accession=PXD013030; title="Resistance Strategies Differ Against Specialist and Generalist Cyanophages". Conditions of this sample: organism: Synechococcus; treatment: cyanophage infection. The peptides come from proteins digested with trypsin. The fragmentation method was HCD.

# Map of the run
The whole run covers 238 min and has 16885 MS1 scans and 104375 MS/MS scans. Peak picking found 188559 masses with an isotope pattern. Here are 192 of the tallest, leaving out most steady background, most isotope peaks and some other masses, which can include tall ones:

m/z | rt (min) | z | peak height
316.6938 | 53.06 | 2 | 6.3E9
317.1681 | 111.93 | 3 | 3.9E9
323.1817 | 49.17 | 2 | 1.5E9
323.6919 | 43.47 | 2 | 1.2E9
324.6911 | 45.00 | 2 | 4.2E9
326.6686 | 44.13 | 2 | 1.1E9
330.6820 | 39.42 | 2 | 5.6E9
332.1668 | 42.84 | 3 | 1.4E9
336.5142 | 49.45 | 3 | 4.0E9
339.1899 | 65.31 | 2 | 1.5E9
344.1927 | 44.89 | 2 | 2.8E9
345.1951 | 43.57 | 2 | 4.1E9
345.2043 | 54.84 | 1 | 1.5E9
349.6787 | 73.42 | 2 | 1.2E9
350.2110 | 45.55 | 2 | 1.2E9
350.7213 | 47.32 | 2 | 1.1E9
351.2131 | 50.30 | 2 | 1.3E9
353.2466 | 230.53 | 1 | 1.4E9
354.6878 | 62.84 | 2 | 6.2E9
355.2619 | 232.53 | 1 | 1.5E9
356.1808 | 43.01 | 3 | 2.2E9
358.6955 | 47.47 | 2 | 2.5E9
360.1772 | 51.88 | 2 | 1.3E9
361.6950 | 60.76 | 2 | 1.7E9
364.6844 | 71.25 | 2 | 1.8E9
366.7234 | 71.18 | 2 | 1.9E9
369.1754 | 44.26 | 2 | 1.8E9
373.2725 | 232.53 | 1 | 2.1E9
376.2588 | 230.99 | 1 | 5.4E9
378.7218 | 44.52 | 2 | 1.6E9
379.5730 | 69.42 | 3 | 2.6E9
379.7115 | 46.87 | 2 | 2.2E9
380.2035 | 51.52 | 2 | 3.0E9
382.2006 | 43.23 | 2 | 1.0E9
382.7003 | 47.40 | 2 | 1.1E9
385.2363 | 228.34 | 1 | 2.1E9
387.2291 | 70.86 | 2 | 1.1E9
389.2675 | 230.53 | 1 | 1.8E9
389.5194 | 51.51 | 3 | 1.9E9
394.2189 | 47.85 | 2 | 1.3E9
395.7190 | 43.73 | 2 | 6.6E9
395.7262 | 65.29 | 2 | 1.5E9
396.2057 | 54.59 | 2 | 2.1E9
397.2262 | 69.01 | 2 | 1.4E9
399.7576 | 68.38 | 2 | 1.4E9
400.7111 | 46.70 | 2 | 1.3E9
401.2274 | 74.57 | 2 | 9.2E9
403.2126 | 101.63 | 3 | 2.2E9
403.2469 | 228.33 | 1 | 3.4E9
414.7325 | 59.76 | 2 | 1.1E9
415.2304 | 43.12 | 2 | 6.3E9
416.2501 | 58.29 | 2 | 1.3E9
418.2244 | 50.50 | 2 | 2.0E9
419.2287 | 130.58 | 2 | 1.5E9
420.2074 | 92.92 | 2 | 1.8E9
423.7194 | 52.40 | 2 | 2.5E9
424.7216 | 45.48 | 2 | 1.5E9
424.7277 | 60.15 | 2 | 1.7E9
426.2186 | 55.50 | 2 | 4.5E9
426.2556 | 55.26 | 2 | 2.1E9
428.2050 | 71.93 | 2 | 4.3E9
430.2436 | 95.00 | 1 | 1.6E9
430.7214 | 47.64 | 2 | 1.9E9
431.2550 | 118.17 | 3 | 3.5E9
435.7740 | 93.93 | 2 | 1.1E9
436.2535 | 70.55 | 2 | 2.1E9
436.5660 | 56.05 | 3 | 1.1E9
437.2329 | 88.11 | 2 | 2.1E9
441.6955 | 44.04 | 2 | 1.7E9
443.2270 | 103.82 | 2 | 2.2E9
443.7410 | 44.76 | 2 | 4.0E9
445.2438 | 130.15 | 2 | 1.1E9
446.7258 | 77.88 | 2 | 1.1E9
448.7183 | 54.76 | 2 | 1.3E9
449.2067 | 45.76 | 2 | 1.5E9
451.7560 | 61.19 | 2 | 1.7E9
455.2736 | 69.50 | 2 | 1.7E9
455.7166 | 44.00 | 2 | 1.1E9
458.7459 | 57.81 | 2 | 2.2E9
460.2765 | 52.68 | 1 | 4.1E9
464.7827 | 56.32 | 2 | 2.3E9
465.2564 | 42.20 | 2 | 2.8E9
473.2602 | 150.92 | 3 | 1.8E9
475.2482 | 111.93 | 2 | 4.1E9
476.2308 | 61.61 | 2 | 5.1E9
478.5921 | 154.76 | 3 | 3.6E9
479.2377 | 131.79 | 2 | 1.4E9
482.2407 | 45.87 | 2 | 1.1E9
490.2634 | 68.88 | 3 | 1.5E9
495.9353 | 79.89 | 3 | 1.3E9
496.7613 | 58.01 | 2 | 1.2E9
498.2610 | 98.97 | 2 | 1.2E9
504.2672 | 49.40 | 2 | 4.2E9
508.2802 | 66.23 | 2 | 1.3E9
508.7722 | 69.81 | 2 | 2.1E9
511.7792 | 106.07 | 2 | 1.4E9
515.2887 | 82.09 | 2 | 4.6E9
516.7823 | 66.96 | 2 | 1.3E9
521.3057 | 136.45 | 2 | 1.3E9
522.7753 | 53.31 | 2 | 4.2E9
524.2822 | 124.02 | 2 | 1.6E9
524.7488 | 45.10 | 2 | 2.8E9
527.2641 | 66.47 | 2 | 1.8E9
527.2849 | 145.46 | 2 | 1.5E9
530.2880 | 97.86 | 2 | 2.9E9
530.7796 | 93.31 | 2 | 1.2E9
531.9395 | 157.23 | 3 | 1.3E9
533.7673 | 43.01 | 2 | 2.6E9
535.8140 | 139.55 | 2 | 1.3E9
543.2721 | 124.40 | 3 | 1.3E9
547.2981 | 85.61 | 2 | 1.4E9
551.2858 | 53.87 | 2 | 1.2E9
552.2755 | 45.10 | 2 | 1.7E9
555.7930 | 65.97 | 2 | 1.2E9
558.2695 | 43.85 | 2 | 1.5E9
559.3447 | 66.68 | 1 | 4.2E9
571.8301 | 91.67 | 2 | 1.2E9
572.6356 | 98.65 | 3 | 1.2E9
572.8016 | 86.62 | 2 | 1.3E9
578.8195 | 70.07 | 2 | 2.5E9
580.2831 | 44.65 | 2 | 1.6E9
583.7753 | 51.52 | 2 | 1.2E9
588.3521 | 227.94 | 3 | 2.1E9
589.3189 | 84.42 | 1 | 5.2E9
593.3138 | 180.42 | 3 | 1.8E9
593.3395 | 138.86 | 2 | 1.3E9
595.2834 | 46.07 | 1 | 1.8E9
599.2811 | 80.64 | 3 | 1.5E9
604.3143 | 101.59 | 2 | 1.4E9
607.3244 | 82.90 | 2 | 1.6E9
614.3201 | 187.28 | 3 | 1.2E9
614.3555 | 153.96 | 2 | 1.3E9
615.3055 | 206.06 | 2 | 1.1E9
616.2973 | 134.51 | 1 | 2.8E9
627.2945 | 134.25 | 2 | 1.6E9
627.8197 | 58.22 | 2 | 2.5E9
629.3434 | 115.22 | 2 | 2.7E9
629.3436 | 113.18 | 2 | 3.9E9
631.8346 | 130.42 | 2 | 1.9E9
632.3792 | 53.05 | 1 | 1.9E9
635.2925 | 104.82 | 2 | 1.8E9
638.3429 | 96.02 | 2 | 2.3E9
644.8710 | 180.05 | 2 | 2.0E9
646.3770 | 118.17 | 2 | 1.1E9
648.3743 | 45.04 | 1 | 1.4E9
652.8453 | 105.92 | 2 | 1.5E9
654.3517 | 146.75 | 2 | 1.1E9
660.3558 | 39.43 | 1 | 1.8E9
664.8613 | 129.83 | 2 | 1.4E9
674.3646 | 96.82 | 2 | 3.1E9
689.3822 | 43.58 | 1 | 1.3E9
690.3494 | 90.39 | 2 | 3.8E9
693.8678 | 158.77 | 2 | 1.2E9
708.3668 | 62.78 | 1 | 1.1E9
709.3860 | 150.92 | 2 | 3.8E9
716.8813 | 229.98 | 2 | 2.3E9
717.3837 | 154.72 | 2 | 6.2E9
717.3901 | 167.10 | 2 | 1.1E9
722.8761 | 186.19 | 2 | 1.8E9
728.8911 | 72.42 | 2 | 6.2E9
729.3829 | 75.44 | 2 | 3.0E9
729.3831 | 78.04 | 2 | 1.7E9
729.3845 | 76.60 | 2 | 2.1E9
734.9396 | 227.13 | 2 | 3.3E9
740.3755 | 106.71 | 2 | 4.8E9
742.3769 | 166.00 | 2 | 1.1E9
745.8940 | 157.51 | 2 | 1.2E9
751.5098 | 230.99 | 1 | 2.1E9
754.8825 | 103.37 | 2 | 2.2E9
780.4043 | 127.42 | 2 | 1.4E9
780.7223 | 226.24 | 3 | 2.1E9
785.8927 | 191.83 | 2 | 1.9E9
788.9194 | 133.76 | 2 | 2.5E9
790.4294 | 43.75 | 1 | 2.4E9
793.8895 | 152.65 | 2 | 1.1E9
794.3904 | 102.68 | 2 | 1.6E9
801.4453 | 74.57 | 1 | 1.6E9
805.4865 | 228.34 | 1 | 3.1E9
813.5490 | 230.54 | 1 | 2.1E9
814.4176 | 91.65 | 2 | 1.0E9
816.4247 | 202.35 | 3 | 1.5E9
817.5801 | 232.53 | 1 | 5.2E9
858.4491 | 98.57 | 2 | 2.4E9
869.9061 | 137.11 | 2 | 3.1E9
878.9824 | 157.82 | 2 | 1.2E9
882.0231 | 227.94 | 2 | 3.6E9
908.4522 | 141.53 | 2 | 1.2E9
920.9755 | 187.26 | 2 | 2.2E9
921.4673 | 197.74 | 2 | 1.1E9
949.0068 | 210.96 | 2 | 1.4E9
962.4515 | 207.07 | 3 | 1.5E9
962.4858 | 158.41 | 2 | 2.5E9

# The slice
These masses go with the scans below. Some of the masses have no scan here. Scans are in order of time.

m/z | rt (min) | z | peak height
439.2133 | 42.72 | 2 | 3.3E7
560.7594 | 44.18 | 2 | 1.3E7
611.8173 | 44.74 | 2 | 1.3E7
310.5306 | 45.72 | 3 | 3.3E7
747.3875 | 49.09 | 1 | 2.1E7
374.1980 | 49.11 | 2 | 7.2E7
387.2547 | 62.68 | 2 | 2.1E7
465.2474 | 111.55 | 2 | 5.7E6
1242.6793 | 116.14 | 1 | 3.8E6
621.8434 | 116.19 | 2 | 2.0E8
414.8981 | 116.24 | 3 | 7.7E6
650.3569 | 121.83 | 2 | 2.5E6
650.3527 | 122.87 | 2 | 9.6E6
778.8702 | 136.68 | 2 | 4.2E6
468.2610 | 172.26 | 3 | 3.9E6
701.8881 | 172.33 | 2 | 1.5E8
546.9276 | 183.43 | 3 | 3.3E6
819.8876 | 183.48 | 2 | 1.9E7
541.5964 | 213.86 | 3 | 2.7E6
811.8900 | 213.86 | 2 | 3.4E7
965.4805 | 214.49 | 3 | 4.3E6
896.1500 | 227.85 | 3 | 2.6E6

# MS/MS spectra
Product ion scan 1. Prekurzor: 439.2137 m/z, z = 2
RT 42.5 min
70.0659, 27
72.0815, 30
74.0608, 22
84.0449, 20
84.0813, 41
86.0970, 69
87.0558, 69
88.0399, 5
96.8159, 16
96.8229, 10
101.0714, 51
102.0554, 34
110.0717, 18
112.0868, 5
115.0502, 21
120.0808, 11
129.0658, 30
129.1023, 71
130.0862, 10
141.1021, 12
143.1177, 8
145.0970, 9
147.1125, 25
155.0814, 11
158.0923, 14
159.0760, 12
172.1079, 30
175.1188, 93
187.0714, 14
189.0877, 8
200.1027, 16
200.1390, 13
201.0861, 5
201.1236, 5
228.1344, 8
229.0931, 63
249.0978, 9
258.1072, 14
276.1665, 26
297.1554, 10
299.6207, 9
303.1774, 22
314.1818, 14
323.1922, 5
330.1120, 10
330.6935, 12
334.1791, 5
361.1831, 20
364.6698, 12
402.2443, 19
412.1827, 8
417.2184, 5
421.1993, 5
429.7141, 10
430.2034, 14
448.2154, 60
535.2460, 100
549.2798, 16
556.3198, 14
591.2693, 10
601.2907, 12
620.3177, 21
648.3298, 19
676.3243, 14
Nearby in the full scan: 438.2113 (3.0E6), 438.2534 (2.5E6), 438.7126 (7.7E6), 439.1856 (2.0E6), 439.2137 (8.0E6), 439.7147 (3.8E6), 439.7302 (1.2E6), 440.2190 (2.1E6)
Best hit: AGEAM[Oxidation]VQR
Probability correct: 95%
Also possible: none close
Identified fragments:
72.0815	immonium V
84.0449	immonium E-18
101.0714	a(2)
102.0554	immonium E
112.0868	immonium R-17
129.0658	b(2)
158.0923	y(1)-17
175.1188	y(1)
258.1072	b(3)
303.1774	y(2)
402.2443	y(3)
412.1827	b(5)-64
430.2034	precursor-18^2
549.2798	y(4)
556.3198	y(5)-64
620.3177	y(5)

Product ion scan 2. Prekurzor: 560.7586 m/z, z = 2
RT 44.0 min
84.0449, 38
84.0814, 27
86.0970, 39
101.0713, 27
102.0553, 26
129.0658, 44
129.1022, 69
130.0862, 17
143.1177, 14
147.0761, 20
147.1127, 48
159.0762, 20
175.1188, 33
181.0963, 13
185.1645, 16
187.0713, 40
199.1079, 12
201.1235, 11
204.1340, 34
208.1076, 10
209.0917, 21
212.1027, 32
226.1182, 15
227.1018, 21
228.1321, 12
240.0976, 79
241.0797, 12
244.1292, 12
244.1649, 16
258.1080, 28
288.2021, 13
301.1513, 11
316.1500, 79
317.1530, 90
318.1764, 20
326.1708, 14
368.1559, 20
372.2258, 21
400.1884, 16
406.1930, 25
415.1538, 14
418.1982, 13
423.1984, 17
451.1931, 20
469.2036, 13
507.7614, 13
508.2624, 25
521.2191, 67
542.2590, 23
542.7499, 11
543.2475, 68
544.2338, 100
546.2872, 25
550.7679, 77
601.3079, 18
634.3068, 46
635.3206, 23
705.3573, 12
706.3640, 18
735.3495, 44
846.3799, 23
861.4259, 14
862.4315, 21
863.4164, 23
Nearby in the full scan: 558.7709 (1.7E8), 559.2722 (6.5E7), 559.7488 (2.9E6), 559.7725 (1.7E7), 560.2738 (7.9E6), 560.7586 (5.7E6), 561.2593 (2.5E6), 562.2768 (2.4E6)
Best hit: EQQTIDSDGK
Probability correct: 99%
Also possible: none close
Identified fragments:
84.0449	immonium E-18
84.0814	immonium K-17
86.0970	immonium L/I
101.0713	immonium Q
102.0553	a(1)
129.1022	y(1)-18
130.0862	y(1)-17
147.1127	y(1)
204.1340	y(2)
240.0976	b(2)-18
241.0797	b(2)-17
258.1080	b(2)
301.1513	y(3)-18
316.1500	internal IDS
368.1559	b(3)-18
406.1930	y(4)
423.1984	y(8)-18^2
469.2036	b(4)-18
521.2191	y(5)
634.3068	y(6)
735.3495	y(7)
846.3799	y(8)-17
863.4164	y(8)

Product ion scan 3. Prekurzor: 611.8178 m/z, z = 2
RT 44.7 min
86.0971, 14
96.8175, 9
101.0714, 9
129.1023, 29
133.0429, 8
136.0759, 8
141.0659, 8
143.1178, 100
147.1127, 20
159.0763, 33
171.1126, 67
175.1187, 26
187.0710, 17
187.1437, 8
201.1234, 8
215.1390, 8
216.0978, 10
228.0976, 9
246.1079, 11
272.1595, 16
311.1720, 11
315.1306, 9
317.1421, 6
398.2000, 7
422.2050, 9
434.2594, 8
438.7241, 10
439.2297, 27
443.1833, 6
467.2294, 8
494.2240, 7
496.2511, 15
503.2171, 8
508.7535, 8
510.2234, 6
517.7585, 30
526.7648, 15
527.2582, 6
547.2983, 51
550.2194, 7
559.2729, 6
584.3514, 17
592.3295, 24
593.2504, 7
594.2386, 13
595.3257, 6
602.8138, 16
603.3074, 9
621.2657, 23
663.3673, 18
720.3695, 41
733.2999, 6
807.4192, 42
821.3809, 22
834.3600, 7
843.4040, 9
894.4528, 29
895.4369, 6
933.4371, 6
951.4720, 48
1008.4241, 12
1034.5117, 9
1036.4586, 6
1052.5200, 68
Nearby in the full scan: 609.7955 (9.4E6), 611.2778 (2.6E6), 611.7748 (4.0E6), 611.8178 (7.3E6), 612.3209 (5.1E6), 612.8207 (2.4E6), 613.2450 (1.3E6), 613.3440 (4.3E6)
Best hit: AVTGSSGAGTSTVK
Probability correct: 99%
Also possible: none close
Identified fragments:
129.1023	y(1)-18
141.0659	internal TG-18
143.1178	a(2)
147.1127	y(1)
159.0763	internal TG
171.1126	b(2)
201.1234	internal VT
216.0978	internal SGA
228.0976	internal TGS-18
246.1079	internal TGS
272.1595	b(3)
311.1720	b(4)-18
398.2000	b(5)-18
434.2594	y(4)
438.7241	y(10)-18^2
517.7585	y(12)-18^2
526.7648	y(12)^2
592.3295	y(6)
602.8138	precursor-18^2
603.3074	precursor-17^2
663.3673	y(7)
807.4192	y(9)
894.4528	y(10)
951.4720	y(11)
1034.5117	y(12)-18
1052.5200	y(12)

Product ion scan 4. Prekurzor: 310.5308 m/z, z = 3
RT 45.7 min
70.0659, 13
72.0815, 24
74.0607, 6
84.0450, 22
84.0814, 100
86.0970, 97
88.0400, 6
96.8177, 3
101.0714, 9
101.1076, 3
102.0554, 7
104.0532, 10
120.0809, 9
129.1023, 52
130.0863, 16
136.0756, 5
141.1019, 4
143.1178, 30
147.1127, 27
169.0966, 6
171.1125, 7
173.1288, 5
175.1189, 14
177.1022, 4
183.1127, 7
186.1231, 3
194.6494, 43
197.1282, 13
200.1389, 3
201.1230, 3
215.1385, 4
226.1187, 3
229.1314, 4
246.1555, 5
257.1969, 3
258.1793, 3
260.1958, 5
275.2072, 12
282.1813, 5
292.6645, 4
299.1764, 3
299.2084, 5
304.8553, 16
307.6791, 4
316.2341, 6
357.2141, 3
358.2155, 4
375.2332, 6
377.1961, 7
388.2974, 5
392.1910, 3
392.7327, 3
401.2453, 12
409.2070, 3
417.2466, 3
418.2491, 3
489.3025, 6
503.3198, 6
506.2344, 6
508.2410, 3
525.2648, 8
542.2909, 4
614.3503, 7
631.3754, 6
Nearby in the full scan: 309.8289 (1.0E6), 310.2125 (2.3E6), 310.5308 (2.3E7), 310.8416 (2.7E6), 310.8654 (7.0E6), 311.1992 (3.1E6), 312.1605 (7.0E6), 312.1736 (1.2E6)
Best hit: KAINLDKK
Probability correct: 65%
Also possible: KAINDLKK (5%); something else (30%)
Identified fragments (best match):
74.0607	y(1)^2
84.0814	immonium K-17
86.0970	immonium L/I
88.0400	immonium D
101.1076	a(1)
129.1023	y(1)-18
130.0863	y(1)-17
147.1127	y(1)
183.1127	b(2)-17
200.1389	b(2)
257.1969	y(2)-18
258.1793	y(2)-17
275.2072	y(2)
304.8553	precursor-17^3
357.2141	y(6)-17^2
392.7327	y(7)-17^2
401.2453	y(7)^2
503.3198	y(4)

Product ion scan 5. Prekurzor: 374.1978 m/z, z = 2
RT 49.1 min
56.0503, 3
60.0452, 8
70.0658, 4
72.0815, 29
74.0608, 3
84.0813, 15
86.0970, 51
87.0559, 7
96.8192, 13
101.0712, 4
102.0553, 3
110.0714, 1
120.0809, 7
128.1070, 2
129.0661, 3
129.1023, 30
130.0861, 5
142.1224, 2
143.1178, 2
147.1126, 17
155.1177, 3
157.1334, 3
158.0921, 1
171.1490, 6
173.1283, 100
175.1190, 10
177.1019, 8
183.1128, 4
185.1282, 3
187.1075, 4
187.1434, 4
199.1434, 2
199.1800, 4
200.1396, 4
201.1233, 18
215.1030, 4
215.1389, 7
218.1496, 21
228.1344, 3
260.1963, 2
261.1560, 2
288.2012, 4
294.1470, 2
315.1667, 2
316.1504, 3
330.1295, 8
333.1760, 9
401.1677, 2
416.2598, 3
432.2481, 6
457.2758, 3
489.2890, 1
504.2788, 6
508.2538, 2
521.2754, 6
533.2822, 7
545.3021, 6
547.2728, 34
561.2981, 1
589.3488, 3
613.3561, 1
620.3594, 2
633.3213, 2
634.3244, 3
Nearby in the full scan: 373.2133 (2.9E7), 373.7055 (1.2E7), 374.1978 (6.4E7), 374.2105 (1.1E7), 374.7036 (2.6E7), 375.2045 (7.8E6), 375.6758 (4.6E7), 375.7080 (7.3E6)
Best hit: SLDVDAK
Probability correct: 99%
Also possible: none close
Identified fragments:
60.0452	a(1)
72.0815	immonium V
84.0813	immonium K-17
86.0970	immonium L/I
129.1023	y(1)-18
130.0861	y(1)-17
147.1126	y(1)
173.1283	a(2)
183.1128	b(2)-18
187.1075	internal DV-28
200.1396	y(2)-18
201.1233	b(2)
215.1030	internal DV
218.1496	y(2)
315.1667	y(3)-18
316.1504	b(3)
330.1295	internal DVD
333.1760	y(3)
401.1677	internal DVDA
432.2481	y(4)
547.2728	y(5)

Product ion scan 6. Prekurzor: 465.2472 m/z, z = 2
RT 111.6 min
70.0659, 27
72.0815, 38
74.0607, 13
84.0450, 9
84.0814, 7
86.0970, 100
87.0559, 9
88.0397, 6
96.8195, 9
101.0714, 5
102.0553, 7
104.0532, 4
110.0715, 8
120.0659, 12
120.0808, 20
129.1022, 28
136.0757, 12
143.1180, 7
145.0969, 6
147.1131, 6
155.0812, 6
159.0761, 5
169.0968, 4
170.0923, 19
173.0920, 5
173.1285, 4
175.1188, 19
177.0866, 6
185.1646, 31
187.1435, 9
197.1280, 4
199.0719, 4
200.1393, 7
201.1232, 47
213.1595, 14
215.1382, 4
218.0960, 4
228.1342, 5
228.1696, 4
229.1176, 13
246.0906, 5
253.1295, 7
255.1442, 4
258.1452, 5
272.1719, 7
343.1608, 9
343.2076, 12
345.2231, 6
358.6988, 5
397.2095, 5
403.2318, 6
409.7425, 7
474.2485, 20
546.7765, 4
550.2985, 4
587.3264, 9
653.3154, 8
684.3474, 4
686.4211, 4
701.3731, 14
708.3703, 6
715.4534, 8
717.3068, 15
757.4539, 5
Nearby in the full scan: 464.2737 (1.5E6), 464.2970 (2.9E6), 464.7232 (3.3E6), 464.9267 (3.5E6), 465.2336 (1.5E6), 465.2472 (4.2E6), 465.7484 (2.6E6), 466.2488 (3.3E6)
Best hit: DLNLMAPR
Probability correct: 99%
Also possible: none close
Identified fragments:
70.0659	immonium P
86.0970	immonium L/I
87.0559	immonium N
88.0397	a(1)
104.0532	immonium M
169.0968	internal AP
175.1188	y(1)
200.1393	internal LN-28
201.1232	a(2)
228.1342	internal LN
229.1176	b(2)
255.1442	y(2)-17
272.1719	y(2)
343.1608	b(3)
343.2076	y(3)
474.2485	y(4)
587.3264	y(5)
684.3474	y(6)-17
701.3731	y(6)

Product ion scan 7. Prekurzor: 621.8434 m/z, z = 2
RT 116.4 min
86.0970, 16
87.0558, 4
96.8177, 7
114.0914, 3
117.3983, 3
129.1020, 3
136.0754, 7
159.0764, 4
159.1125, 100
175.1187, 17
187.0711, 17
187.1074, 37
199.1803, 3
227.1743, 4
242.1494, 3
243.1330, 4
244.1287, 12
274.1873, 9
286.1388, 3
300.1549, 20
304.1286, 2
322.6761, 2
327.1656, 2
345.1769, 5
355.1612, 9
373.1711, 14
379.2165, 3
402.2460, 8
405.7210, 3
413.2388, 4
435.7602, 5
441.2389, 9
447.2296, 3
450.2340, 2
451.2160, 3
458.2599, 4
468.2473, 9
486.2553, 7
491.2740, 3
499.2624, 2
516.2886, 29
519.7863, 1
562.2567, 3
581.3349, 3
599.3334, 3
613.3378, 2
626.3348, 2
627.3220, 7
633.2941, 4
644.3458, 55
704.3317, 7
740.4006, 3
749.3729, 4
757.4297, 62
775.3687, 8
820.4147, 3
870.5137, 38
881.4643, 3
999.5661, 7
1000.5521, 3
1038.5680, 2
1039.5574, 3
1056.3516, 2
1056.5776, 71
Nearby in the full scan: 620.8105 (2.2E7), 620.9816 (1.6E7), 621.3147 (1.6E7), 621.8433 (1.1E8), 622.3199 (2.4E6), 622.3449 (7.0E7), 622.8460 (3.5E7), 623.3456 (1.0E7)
Best hit: SVGELLQNQVR
Probability correct: 99%
Also possible: none close
Identified fragments:
86.0970	immonium L/I
87.0558	immonium N
159.0764	internal GE-28
159.1125	a(2)
175.1187	y(1)
187.0711	internal GE
187.1074	b(2)
199.1803	internal LL-28
227.1743	internal LL
242.1494	internal LQ
243.1330	internal EL
244.1287	b(3)
274.1873	y(2)
286.1388	internal VGE
300.1549	internal GEL
322.6761	y(5)^2
345.1769	a(4)
355.1612	b(4)-18
373.1711	b(4)
379.2165	y(6)^2
402.2460	y(3)
413.2388	internal GELL
435.7602	y(7)^2
458.2599	a(5)
468.2473	b(5)-18
486.2553	b(5)
491.2740	y(8)-18^2
499.2624	y(4)-17
516.2886	y(4)
519.7863	y(9)-18^2
599.3334	b(6)
627.3220	y(5)-17
644.3458	y(5)
740.4006	y(6)-17
757.4297	y(6)
870.5137	y(7)
1038.5680	y(9)-18
1039.5574	y(9)-17
1056.5776	y(9)

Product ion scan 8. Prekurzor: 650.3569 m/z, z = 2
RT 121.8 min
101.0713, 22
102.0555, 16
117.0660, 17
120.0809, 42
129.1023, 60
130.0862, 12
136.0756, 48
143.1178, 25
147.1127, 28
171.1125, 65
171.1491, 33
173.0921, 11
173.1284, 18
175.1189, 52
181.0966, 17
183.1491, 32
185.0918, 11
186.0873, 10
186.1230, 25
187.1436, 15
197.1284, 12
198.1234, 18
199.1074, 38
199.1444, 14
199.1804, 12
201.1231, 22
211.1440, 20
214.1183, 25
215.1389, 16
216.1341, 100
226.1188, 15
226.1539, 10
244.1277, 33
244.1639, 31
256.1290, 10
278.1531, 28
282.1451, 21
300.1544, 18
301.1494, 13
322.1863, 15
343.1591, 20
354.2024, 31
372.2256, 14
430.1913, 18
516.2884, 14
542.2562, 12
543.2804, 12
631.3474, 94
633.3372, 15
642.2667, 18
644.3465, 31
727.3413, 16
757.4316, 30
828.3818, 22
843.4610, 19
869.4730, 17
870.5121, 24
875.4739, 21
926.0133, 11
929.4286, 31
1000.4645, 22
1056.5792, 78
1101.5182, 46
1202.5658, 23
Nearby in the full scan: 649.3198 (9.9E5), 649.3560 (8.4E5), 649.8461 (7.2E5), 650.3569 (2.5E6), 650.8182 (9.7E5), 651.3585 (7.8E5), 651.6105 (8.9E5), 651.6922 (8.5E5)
Relative to scan 7, this peptide measures about 57.03 Da heavier. Shared peaks include scan 7's y(1), y(4), y(5), y(6), y(7) and y(9). Shifted by that mass: that scan's b(2) to 244.1277, b(3) to 301.1494, b(4) to 430.1913, b(5) to 543.2804.
Best hit: [Carbamidomethyl]-SVGELLQNQVR
Probability correct: 65%
Also possible: something else (35%)
Identified fragments:
101.0713	immonium Q
102.0555	immonium E
117.0660	a(1)
175.1189	y(1)
216.1341	a(2)
226.1188	b(2)-18
244.1277	b(2)
282.1451	internal GEL-18
300.1544	internal GEL
301.1494	b(3)
430.1913	b(4)
516.2884	y(4)
543.2804	b(5)
644.3465	y(5)
757.4316	y(6)
870.5121	y(7)
1056.5792	y(9)

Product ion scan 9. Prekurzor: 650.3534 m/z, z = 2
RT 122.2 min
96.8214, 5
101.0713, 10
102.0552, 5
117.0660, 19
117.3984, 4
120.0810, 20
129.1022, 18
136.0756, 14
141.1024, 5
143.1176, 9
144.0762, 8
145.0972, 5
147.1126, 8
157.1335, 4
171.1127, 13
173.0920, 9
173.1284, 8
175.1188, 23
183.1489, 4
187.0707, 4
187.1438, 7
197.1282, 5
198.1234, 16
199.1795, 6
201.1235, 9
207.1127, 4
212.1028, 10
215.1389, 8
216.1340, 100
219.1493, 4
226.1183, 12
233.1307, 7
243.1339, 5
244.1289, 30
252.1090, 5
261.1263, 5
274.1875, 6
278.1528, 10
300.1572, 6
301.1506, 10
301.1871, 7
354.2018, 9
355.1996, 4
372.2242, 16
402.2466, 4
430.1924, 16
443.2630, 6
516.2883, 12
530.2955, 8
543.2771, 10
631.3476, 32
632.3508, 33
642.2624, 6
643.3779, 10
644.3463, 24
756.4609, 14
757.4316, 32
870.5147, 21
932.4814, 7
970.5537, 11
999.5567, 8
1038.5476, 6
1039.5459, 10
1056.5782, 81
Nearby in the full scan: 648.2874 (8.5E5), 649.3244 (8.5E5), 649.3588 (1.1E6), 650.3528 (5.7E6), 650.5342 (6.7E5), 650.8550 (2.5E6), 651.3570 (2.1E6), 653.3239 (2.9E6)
Compared with scan 7, the neutral mass is about 57.02 Da heavier. The peaks in common include that scan's y(1), y(2), y(3), y(4), y(5), y(6), y(7) and y(9). Moved by the same mass: that scan's b(2) to 244.1289, b(3) to 301.1506, b(4) to 430.1924, b(5) to 543.2771.
Best hit: [Carbamidomethyl]-SVGELLQNQVR
Probability correct: 65%
Also possible: something else (35%)
Identified fragments:
101.0713	immonium Q
102.0552	immonium E
117.0660	a(1)
175.1188	y(1)
187.0707	internal GE
215.1389	internal EL-28
216.1340	a(2)
226.1183	b(2)-18
243.1339	internal EL
244.1289	b(2)
274.1875	y(2)
300.1572	internal GEL
301.1506	b(3)
402.2466	y(3)
430.1924	b(4)
516.2883	y(4)
543.2771	b(5)
644.3463	y(5)
757.4316	y(6)
870.5147	y(7)
999.5567	y(8)
1039.5459	y(9)-17
1056.5782	y(9)

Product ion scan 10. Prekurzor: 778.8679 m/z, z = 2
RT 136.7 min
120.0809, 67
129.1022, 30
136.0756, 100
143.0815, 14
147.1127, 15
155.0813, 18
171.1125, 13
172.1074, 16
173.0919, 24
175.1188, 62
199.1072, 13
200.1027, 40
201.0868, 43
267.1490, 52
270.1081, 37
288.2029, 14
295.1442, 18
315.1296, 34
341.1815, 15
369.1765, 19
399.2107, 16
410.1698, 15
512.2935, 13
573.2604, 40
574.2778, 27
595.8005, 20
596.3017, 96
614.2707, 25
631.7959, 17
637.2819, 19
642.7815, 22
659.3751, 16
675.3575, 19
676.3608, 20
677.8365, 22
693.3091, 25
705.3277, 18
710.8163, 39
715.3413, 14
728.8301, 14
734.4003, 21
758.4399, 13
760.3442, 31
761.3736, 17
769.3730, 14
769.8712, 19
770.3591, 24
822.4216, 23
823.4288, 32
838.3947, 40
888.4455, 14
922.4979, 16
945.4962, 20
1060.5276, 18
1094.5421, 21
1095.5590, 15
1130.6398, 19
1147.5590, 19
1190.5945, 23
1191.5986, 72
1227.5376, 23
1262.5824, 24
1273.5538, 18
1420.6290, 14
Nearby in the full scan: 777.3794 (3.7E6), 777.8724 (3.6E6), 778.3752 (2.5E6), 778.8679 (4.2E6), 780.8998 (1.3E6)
Best hit: FFDSN[Deamidated]GDELDRLK
Probability correct: 70%
Also possible: something else (30%)
Identified fragments:
120.0809	immonium F
129.1022	y(1)-18
147.1127	y(1)
267.1490	a(2)
295.1442	b(2)
410.1698	b(3)
574.2778	y(10)^2
631.7959	y(11)^2
705.3277	y(12)^2
770.3591	precursor-17^2
945.4962	y(8)
1060.5276	y(9)
1147.5590	y(10)
1262.5824	y(11)

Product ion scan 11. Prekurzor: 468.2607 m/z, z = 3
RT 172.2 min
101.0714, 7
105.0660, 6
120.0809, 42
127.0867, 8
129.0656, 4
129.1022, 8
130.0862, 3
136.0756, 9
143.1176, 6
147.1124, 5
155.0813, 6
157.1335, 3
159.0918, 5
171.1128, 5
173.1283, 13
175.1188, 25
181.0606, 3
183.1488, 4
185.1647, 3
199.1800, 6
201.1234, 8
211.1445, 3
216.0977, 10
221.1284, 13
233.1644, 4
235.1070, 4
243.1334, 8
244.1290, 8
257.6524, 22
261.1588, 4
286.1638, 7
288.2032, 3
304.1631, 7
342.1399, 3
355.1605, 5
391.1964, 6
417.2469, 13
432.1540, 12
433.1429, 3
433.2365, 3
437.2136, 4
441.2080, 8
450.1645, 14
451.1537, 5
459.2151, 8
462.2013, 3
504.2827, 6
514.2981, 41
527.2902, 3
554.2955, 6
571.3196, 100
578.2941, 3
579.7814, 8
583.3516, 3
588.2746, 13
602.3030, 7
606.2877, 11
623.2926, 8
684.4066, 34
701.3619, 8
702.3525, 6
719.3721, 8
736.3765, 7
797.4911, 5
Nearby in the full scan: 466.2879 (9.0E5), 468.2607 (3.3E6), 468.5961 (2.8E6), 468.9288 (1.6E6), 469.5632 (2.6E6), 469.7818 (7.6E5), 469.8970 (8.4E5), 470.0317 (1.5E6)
Best hit: SQSGVFLIGPLER
Probability correct: 99%
Also possible: none close
Identified fragments:
101.0714	immonium Q
120.0809	immonium F
127.0867	internal GP-28
143.1176	internal IG-28
155.0813	internal GP
171.1128	internal IG
175.1188	y(1)
183.1488	internal PL-28
211.1445	internal PL
216.0977	b(2)
233.1644	internal FL-28
243.1334	internal LE
244.1290	internal SGV
257.6524	y(4)^2
261.1588	internal FL
286.1638	y(5)^2
304.1631	y(2)
342.1399	b(4)-18
391.1964	internal SGVF
417.2469	y(3)
441.2080	b(5)-18
459.2151	b(5)
514.2981	y(4)
554.2955	y(5)-17
571.3196	y(5)
578.2941	a(6)
588.2746	b(6)-18
606.2877	b(6)
684.4066	y(6)
701.3619	b(7)-18
702.3525	b(7)-17
719.3721	b(7)
797.4911	y(7)

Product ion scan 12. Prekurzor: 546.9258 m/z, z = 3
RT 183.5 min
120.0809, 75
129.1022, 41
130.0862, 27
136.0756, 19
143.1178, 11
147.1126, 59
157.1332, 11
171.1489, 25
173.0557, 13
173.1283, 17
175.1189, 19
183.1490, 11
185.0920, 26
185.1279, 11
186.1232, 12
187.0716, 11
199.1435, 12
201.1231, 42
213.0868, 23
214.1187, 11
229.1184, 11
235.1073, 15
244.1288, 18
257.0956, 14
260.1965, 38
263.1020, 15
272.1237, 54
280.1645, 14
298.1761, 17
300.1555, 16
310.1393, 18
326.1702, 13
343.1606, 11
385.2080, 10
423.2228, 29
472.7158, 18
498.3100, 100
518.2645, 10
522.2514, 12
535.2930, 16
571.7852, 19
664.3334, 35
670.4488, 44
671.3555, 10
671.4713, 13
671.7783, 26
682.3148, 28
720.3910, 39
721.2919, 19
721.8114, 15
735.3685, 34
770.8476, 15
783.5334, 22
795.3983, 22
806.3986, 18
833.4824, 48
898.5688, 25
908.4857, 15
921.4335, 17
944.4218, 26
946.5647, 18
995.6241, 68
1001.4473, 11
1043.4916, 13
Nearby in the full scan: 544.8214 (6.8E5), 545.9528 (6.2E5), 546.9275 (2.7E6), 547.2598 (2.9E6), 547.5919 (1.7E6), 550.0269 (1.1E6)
Best hit: DGVIADFDAAEQM[Oxidation]LK
Probability correct: 99%
Also possible: none close
Identified fragments:
120.0809	immonium F
129.1022	y(1)-18
130.0862	y(1)-17
147.1126	y(1)
173.0557	b(2)
244.1288	a(3)
260.1965	y(2)
272.1237	b(3)
300.1555	internal IAD
385.2080	b(4)
518.2645	y(4)-17
535.2930	y(4)
664.3334	y(5)
735.3685	y(6)
921.4335	y(8)

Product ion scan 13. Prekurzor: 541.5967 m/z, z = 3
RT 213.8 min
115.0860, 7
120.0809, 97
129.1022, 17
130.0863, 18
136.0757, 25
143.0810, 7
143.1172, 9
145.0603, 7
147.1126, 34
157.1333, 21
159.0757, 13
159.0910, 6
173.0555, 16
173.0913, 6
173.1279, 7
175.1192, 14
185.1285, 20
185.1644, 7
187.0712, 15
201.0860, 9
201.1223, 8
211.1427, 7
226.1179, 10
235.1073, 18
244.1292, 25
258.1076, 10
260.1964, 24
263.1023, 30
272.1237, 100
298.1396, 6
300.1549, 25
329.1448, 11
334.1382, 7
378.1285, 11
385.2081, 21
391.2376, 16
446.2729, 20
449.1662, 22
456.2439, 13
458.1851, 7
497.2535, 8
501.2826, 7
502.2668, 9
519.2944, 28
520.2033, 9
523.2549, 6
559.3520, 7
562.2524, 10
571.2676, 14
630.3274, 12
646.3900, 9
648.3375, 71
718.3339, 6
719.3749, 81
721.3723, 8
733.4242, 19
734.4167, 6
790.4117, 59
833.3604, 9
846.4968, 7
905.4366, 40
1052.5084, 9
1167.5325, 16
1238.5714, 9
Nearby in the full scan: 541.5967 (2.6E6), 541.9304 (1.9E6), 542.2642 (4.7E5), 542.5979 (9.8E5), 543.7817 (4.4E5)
Compared with scan 12, this peptide measures about 15.99 Da lighter. The peaks in common include scan 12's b(2), b(3), b(4), y(1) and y(2). Moved by the same mass: that scan's y(4) to 519.2944, y(5) to 648.3375, y(6) to 719.3749, y(8) to 905.4366.
Best hit: DGVIADFDAAEQMLK
Probability correct: 99%
Also possible: none close
Identified fragments:
115.0860	internal AA-28
120.0809	immonium F
129.1022	y(1)-18
130.0863	y(1)-17
143.0810	internal AA
145.0603	a(2)
147.1126	y(1)
157.1333	internal IA-28
159.0757	internal AD-28
173.0555	b(2)
173.0913	internal AE-28
185.1285	internal IA
187.0712	internal AD
201.0860	internal AE
235.1073	internal DF-28
244.1292	a(3)
258.1076	internal EQ
260.1964	y(2)
263.1023	internal DF
272.1237	b(3)
300.1549	internal IAD
329.1448	internal AEQ
334.1382	internal ADF
378.1285	internal DFD
385.2081	b(4)
391.2376	y(3)
449.1662	internal ADFD
456.2439	b(5)
501.2826	y(4)-18
502.2668	y(4)-17
519.2944	y(4)
571.2676	b(6)
630.3274	y(5)-18
648.3375	y(5)
718.3339	b(7)
719.3749	y(6)
790.4117	y(7)
833.3604	b(8)
905.4366	y(8)
1052.5084	y(9)
1167.5325	y(10)
1238.5714	y(11)

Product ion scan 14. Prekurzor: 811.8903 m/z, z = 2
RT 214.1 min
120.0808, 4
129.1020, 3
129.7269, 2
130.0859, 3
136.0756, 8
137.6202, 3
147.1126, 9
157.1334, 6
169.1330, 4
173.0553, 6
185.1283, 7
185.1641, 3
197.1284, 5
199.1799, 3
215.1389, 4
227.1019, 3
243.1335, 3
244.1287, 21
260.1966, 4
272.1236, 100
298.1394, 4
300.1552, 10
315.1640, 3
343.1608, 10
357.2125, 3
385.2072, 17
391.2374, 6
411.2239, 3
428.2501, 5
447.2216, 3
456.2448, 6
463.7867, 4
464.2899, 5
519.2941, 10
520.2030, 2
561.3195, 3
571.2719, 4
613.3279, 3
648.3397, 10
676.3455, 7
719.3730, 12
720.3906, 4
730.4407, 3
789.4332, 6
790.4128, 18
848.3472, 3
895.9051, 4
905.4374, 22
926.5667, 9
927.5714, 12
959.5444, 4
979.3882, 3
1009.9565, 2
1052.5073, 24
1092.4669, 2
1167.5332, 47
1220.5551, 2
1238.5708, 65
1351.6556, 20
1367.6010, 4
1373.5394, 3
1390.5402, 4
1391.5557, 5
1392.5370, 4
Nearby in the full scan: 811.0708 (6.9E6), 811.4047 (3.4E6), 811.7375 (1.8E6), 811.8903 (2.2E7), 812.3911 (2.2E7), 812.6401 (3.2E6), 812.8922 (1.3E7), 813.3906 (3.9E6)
Same neutral mass as scan 13, in a different charge state and at about the same time. Shared peaks include scan 13's y(4), y(5), y(6), y(7), y(8), y(9), y(10) and y(11).
Best hit: DGVIADFDAAEQMLK
Probability correct: 99%
Also possible: none close
Identified fragments:
120.0808	immonium F
129.1020	y(1)-18
130.0859	y(1)-17
147.1126	y(1)
157.1334	internal IA-28
173.0553	b(2)
185.1283	internal IA
244.1287	a(3)
260.1966	y(2)
272.1236	b(3)
300.1552	internal IAD
357.2125	a(4)
385.2072	b(4)
391.2374	y(3)
428.2501	a(5)
447.2216	internal IADF
456.2448	b(5)
519.2941	y(4)
571.2719	b(6)
648.3397	y(5)
719.3730	y(6)
790.4128	y(7)
905.4374	y(8)
1052.5073	y(9)
1167.5332	y(10)
1220.5551	y(11)-18
1238.5708	y(11)
1351.6556	y(12)

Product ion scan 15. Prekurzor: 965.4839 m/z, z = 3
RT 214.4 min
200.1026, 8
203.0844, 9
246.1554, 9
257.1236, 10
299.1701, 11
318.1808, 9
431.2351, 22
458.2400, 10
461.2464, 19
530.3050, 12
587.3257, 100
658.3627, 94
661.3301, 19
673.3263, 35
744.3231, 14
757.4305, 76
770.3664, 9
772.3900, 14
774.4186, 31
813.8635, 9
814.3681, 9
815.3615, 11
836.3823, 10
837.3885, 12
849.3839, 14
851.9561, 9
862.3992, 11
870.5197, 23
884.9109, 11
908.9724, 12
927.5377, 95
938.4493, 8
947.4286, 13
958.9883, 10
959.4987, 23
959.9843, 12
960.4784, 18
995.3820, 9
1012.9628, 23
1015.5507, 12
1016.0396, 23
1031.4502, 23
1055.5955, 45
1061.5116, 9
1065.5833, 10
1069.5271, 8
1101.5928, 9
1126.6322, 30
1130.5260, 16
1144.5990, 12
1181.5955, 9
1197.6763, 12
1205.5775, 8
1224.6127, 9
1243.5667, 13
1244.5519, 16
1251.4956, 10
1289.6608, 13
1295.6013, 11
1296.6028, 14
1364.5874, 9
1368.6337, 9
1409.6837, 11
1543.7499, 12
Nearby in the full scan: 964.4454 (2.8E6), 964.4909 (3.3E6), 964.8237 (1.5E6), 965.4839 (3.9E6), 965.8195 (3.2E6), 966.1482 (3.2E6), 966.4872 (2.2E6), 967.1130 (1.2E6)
Best hit: GLFSAGQLN[Deamidated]GTTGYEEAAAQGLVAGVNAAR
Probability correct: 90%
Also possible: none close
Identified fragments:
200.1026	internal AQ
246.1554	y(2)
257.1236	internal AGQ
299.1701	internal GQL
318.1808	b(3)
431.2351	y(4)
458.2400	b(5)-18
530.3050	y(5)
587.3257	y(6)
658.3627	y(7)
661.3301	b(7)
757.4305	y(8)
774.4186	b(8)
870.5197	y(9)
927.5377	y(10)
1055.5955	y(11)
1126.6322	y(12)
1181.5955	y(24)^2
1197.6763	y(13)
1205.5775	b(13)
1368.6337	b(14)

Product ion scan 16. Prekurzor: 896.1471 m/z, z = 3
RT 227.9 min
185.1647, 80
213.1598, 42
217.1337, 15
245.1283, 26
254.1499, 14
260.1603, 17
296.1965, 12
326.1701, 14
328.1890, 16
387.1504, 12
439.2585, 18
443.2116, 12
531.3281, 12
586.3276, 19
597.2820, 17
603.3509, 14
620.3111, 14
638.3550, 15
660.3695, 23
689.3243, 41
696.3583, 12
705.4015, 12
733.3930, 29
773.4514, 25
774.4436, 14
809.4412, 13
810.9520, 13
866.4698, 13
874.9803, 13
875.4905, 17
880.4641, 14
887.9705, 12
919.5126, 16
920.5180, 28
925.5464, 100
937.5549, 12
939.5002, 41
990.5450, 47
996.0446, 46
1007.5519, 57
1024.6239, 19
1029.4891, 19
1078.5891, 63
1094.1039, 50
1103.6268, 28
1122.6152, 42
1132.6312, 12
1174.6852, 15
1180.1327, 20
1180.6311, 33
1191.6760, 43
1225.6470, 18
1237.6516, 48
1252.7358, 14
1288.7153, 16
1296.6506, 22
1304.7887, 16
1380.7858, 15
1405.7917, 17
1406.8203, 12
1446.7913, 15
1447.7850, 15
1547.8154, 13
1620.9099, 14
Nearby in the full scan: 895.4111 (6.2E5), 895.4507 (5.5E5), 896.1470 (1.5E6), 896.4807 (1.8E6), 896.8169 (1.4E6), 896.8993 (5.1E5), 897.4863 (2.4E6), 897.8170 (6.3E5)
Best hit: VLDDGPVLEQSQTLLASFLEDIKR
Probability correct: 99%
Also possible: none close
Identified fragments:
185.1647	a(2)
213.1598	b(2)
254.1499	internal GPV
328.1890	b(3)
439.2585	internal PVLE
443.2116	b(4)
531.3281	y(4)
597.2820	b(6)
660.3695	y(5)
696.3583	b(7)
773.4514	y(6)
809.4412	b(8)
810.9520	y(14)^2
866.4698	y(15)-17^2
874.9803	y(15)^2
920.5180	y(7)
939.5002	y(16)^2
996.0446	y(17)^2
1007.5519	y(8)
1078.5891	y(9)
1094.1039	y(19)^2
1122.6152	y(20)^2
1180.1327	y(21)^2
1180.6311	y(21)^2 iso1
1191.6760	y(10)
1237.6516	y(22)^2
1405.7917	y(12)
1620.9099	y(14)

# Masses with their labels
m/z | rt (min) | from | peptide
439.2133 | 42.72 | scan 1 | AGEAM[Oxidation]VQR
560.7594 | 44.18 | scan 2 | EQQTIDSDGK
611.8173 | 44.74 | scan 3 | AVTGSSGAGTSTVK
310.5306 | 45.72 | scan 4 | KAINLDKK (uncertain)
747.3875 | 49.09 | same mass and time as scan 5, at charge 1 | SLDVDAK
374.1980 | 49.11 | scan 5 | SLDVDAK
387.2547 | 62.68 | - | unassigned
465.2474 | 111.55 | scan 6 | DLNLMAPR
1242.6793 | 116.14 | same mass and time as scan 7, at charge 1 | SVGELLQNQVR
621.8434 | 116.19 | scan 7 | SVGELLQNQVR
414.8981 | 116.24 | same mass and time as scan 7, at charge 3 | SVGELLQNQVR
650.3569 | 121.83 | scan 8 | [Carbamidomethyl]-SVGELLQNQVR (uncertain)
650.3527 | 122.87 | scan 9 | [Carbamidomethyl]-SVGELLQNQVR (uncertain)
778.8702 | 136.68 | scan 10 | FFDSN[Deamidated]GDELDRLK (uncertain)
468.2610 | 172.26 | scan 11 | SQSGVFLIGPLER
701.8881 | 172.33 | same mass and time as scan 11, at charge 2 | SQSGVFLIGPLER
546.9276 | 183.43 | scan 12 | DGVIADFDAAEQM[Oxidation]LK
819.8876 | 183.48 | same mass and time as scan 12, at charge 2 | DGVIADFDAAEQM[Oxidation]LK
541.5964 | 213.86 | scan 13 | DGVIADFDAAEQMLK
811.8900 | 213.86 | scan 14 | DGVIADFDAAEQMLK
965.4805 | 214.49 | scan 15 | GLFSAGQLN[Deamidated]GTTGYEEAAAQGLVAGVNAAR
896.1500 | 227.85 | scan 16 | VLDDGPVLEQSQTLLASFLEDIKR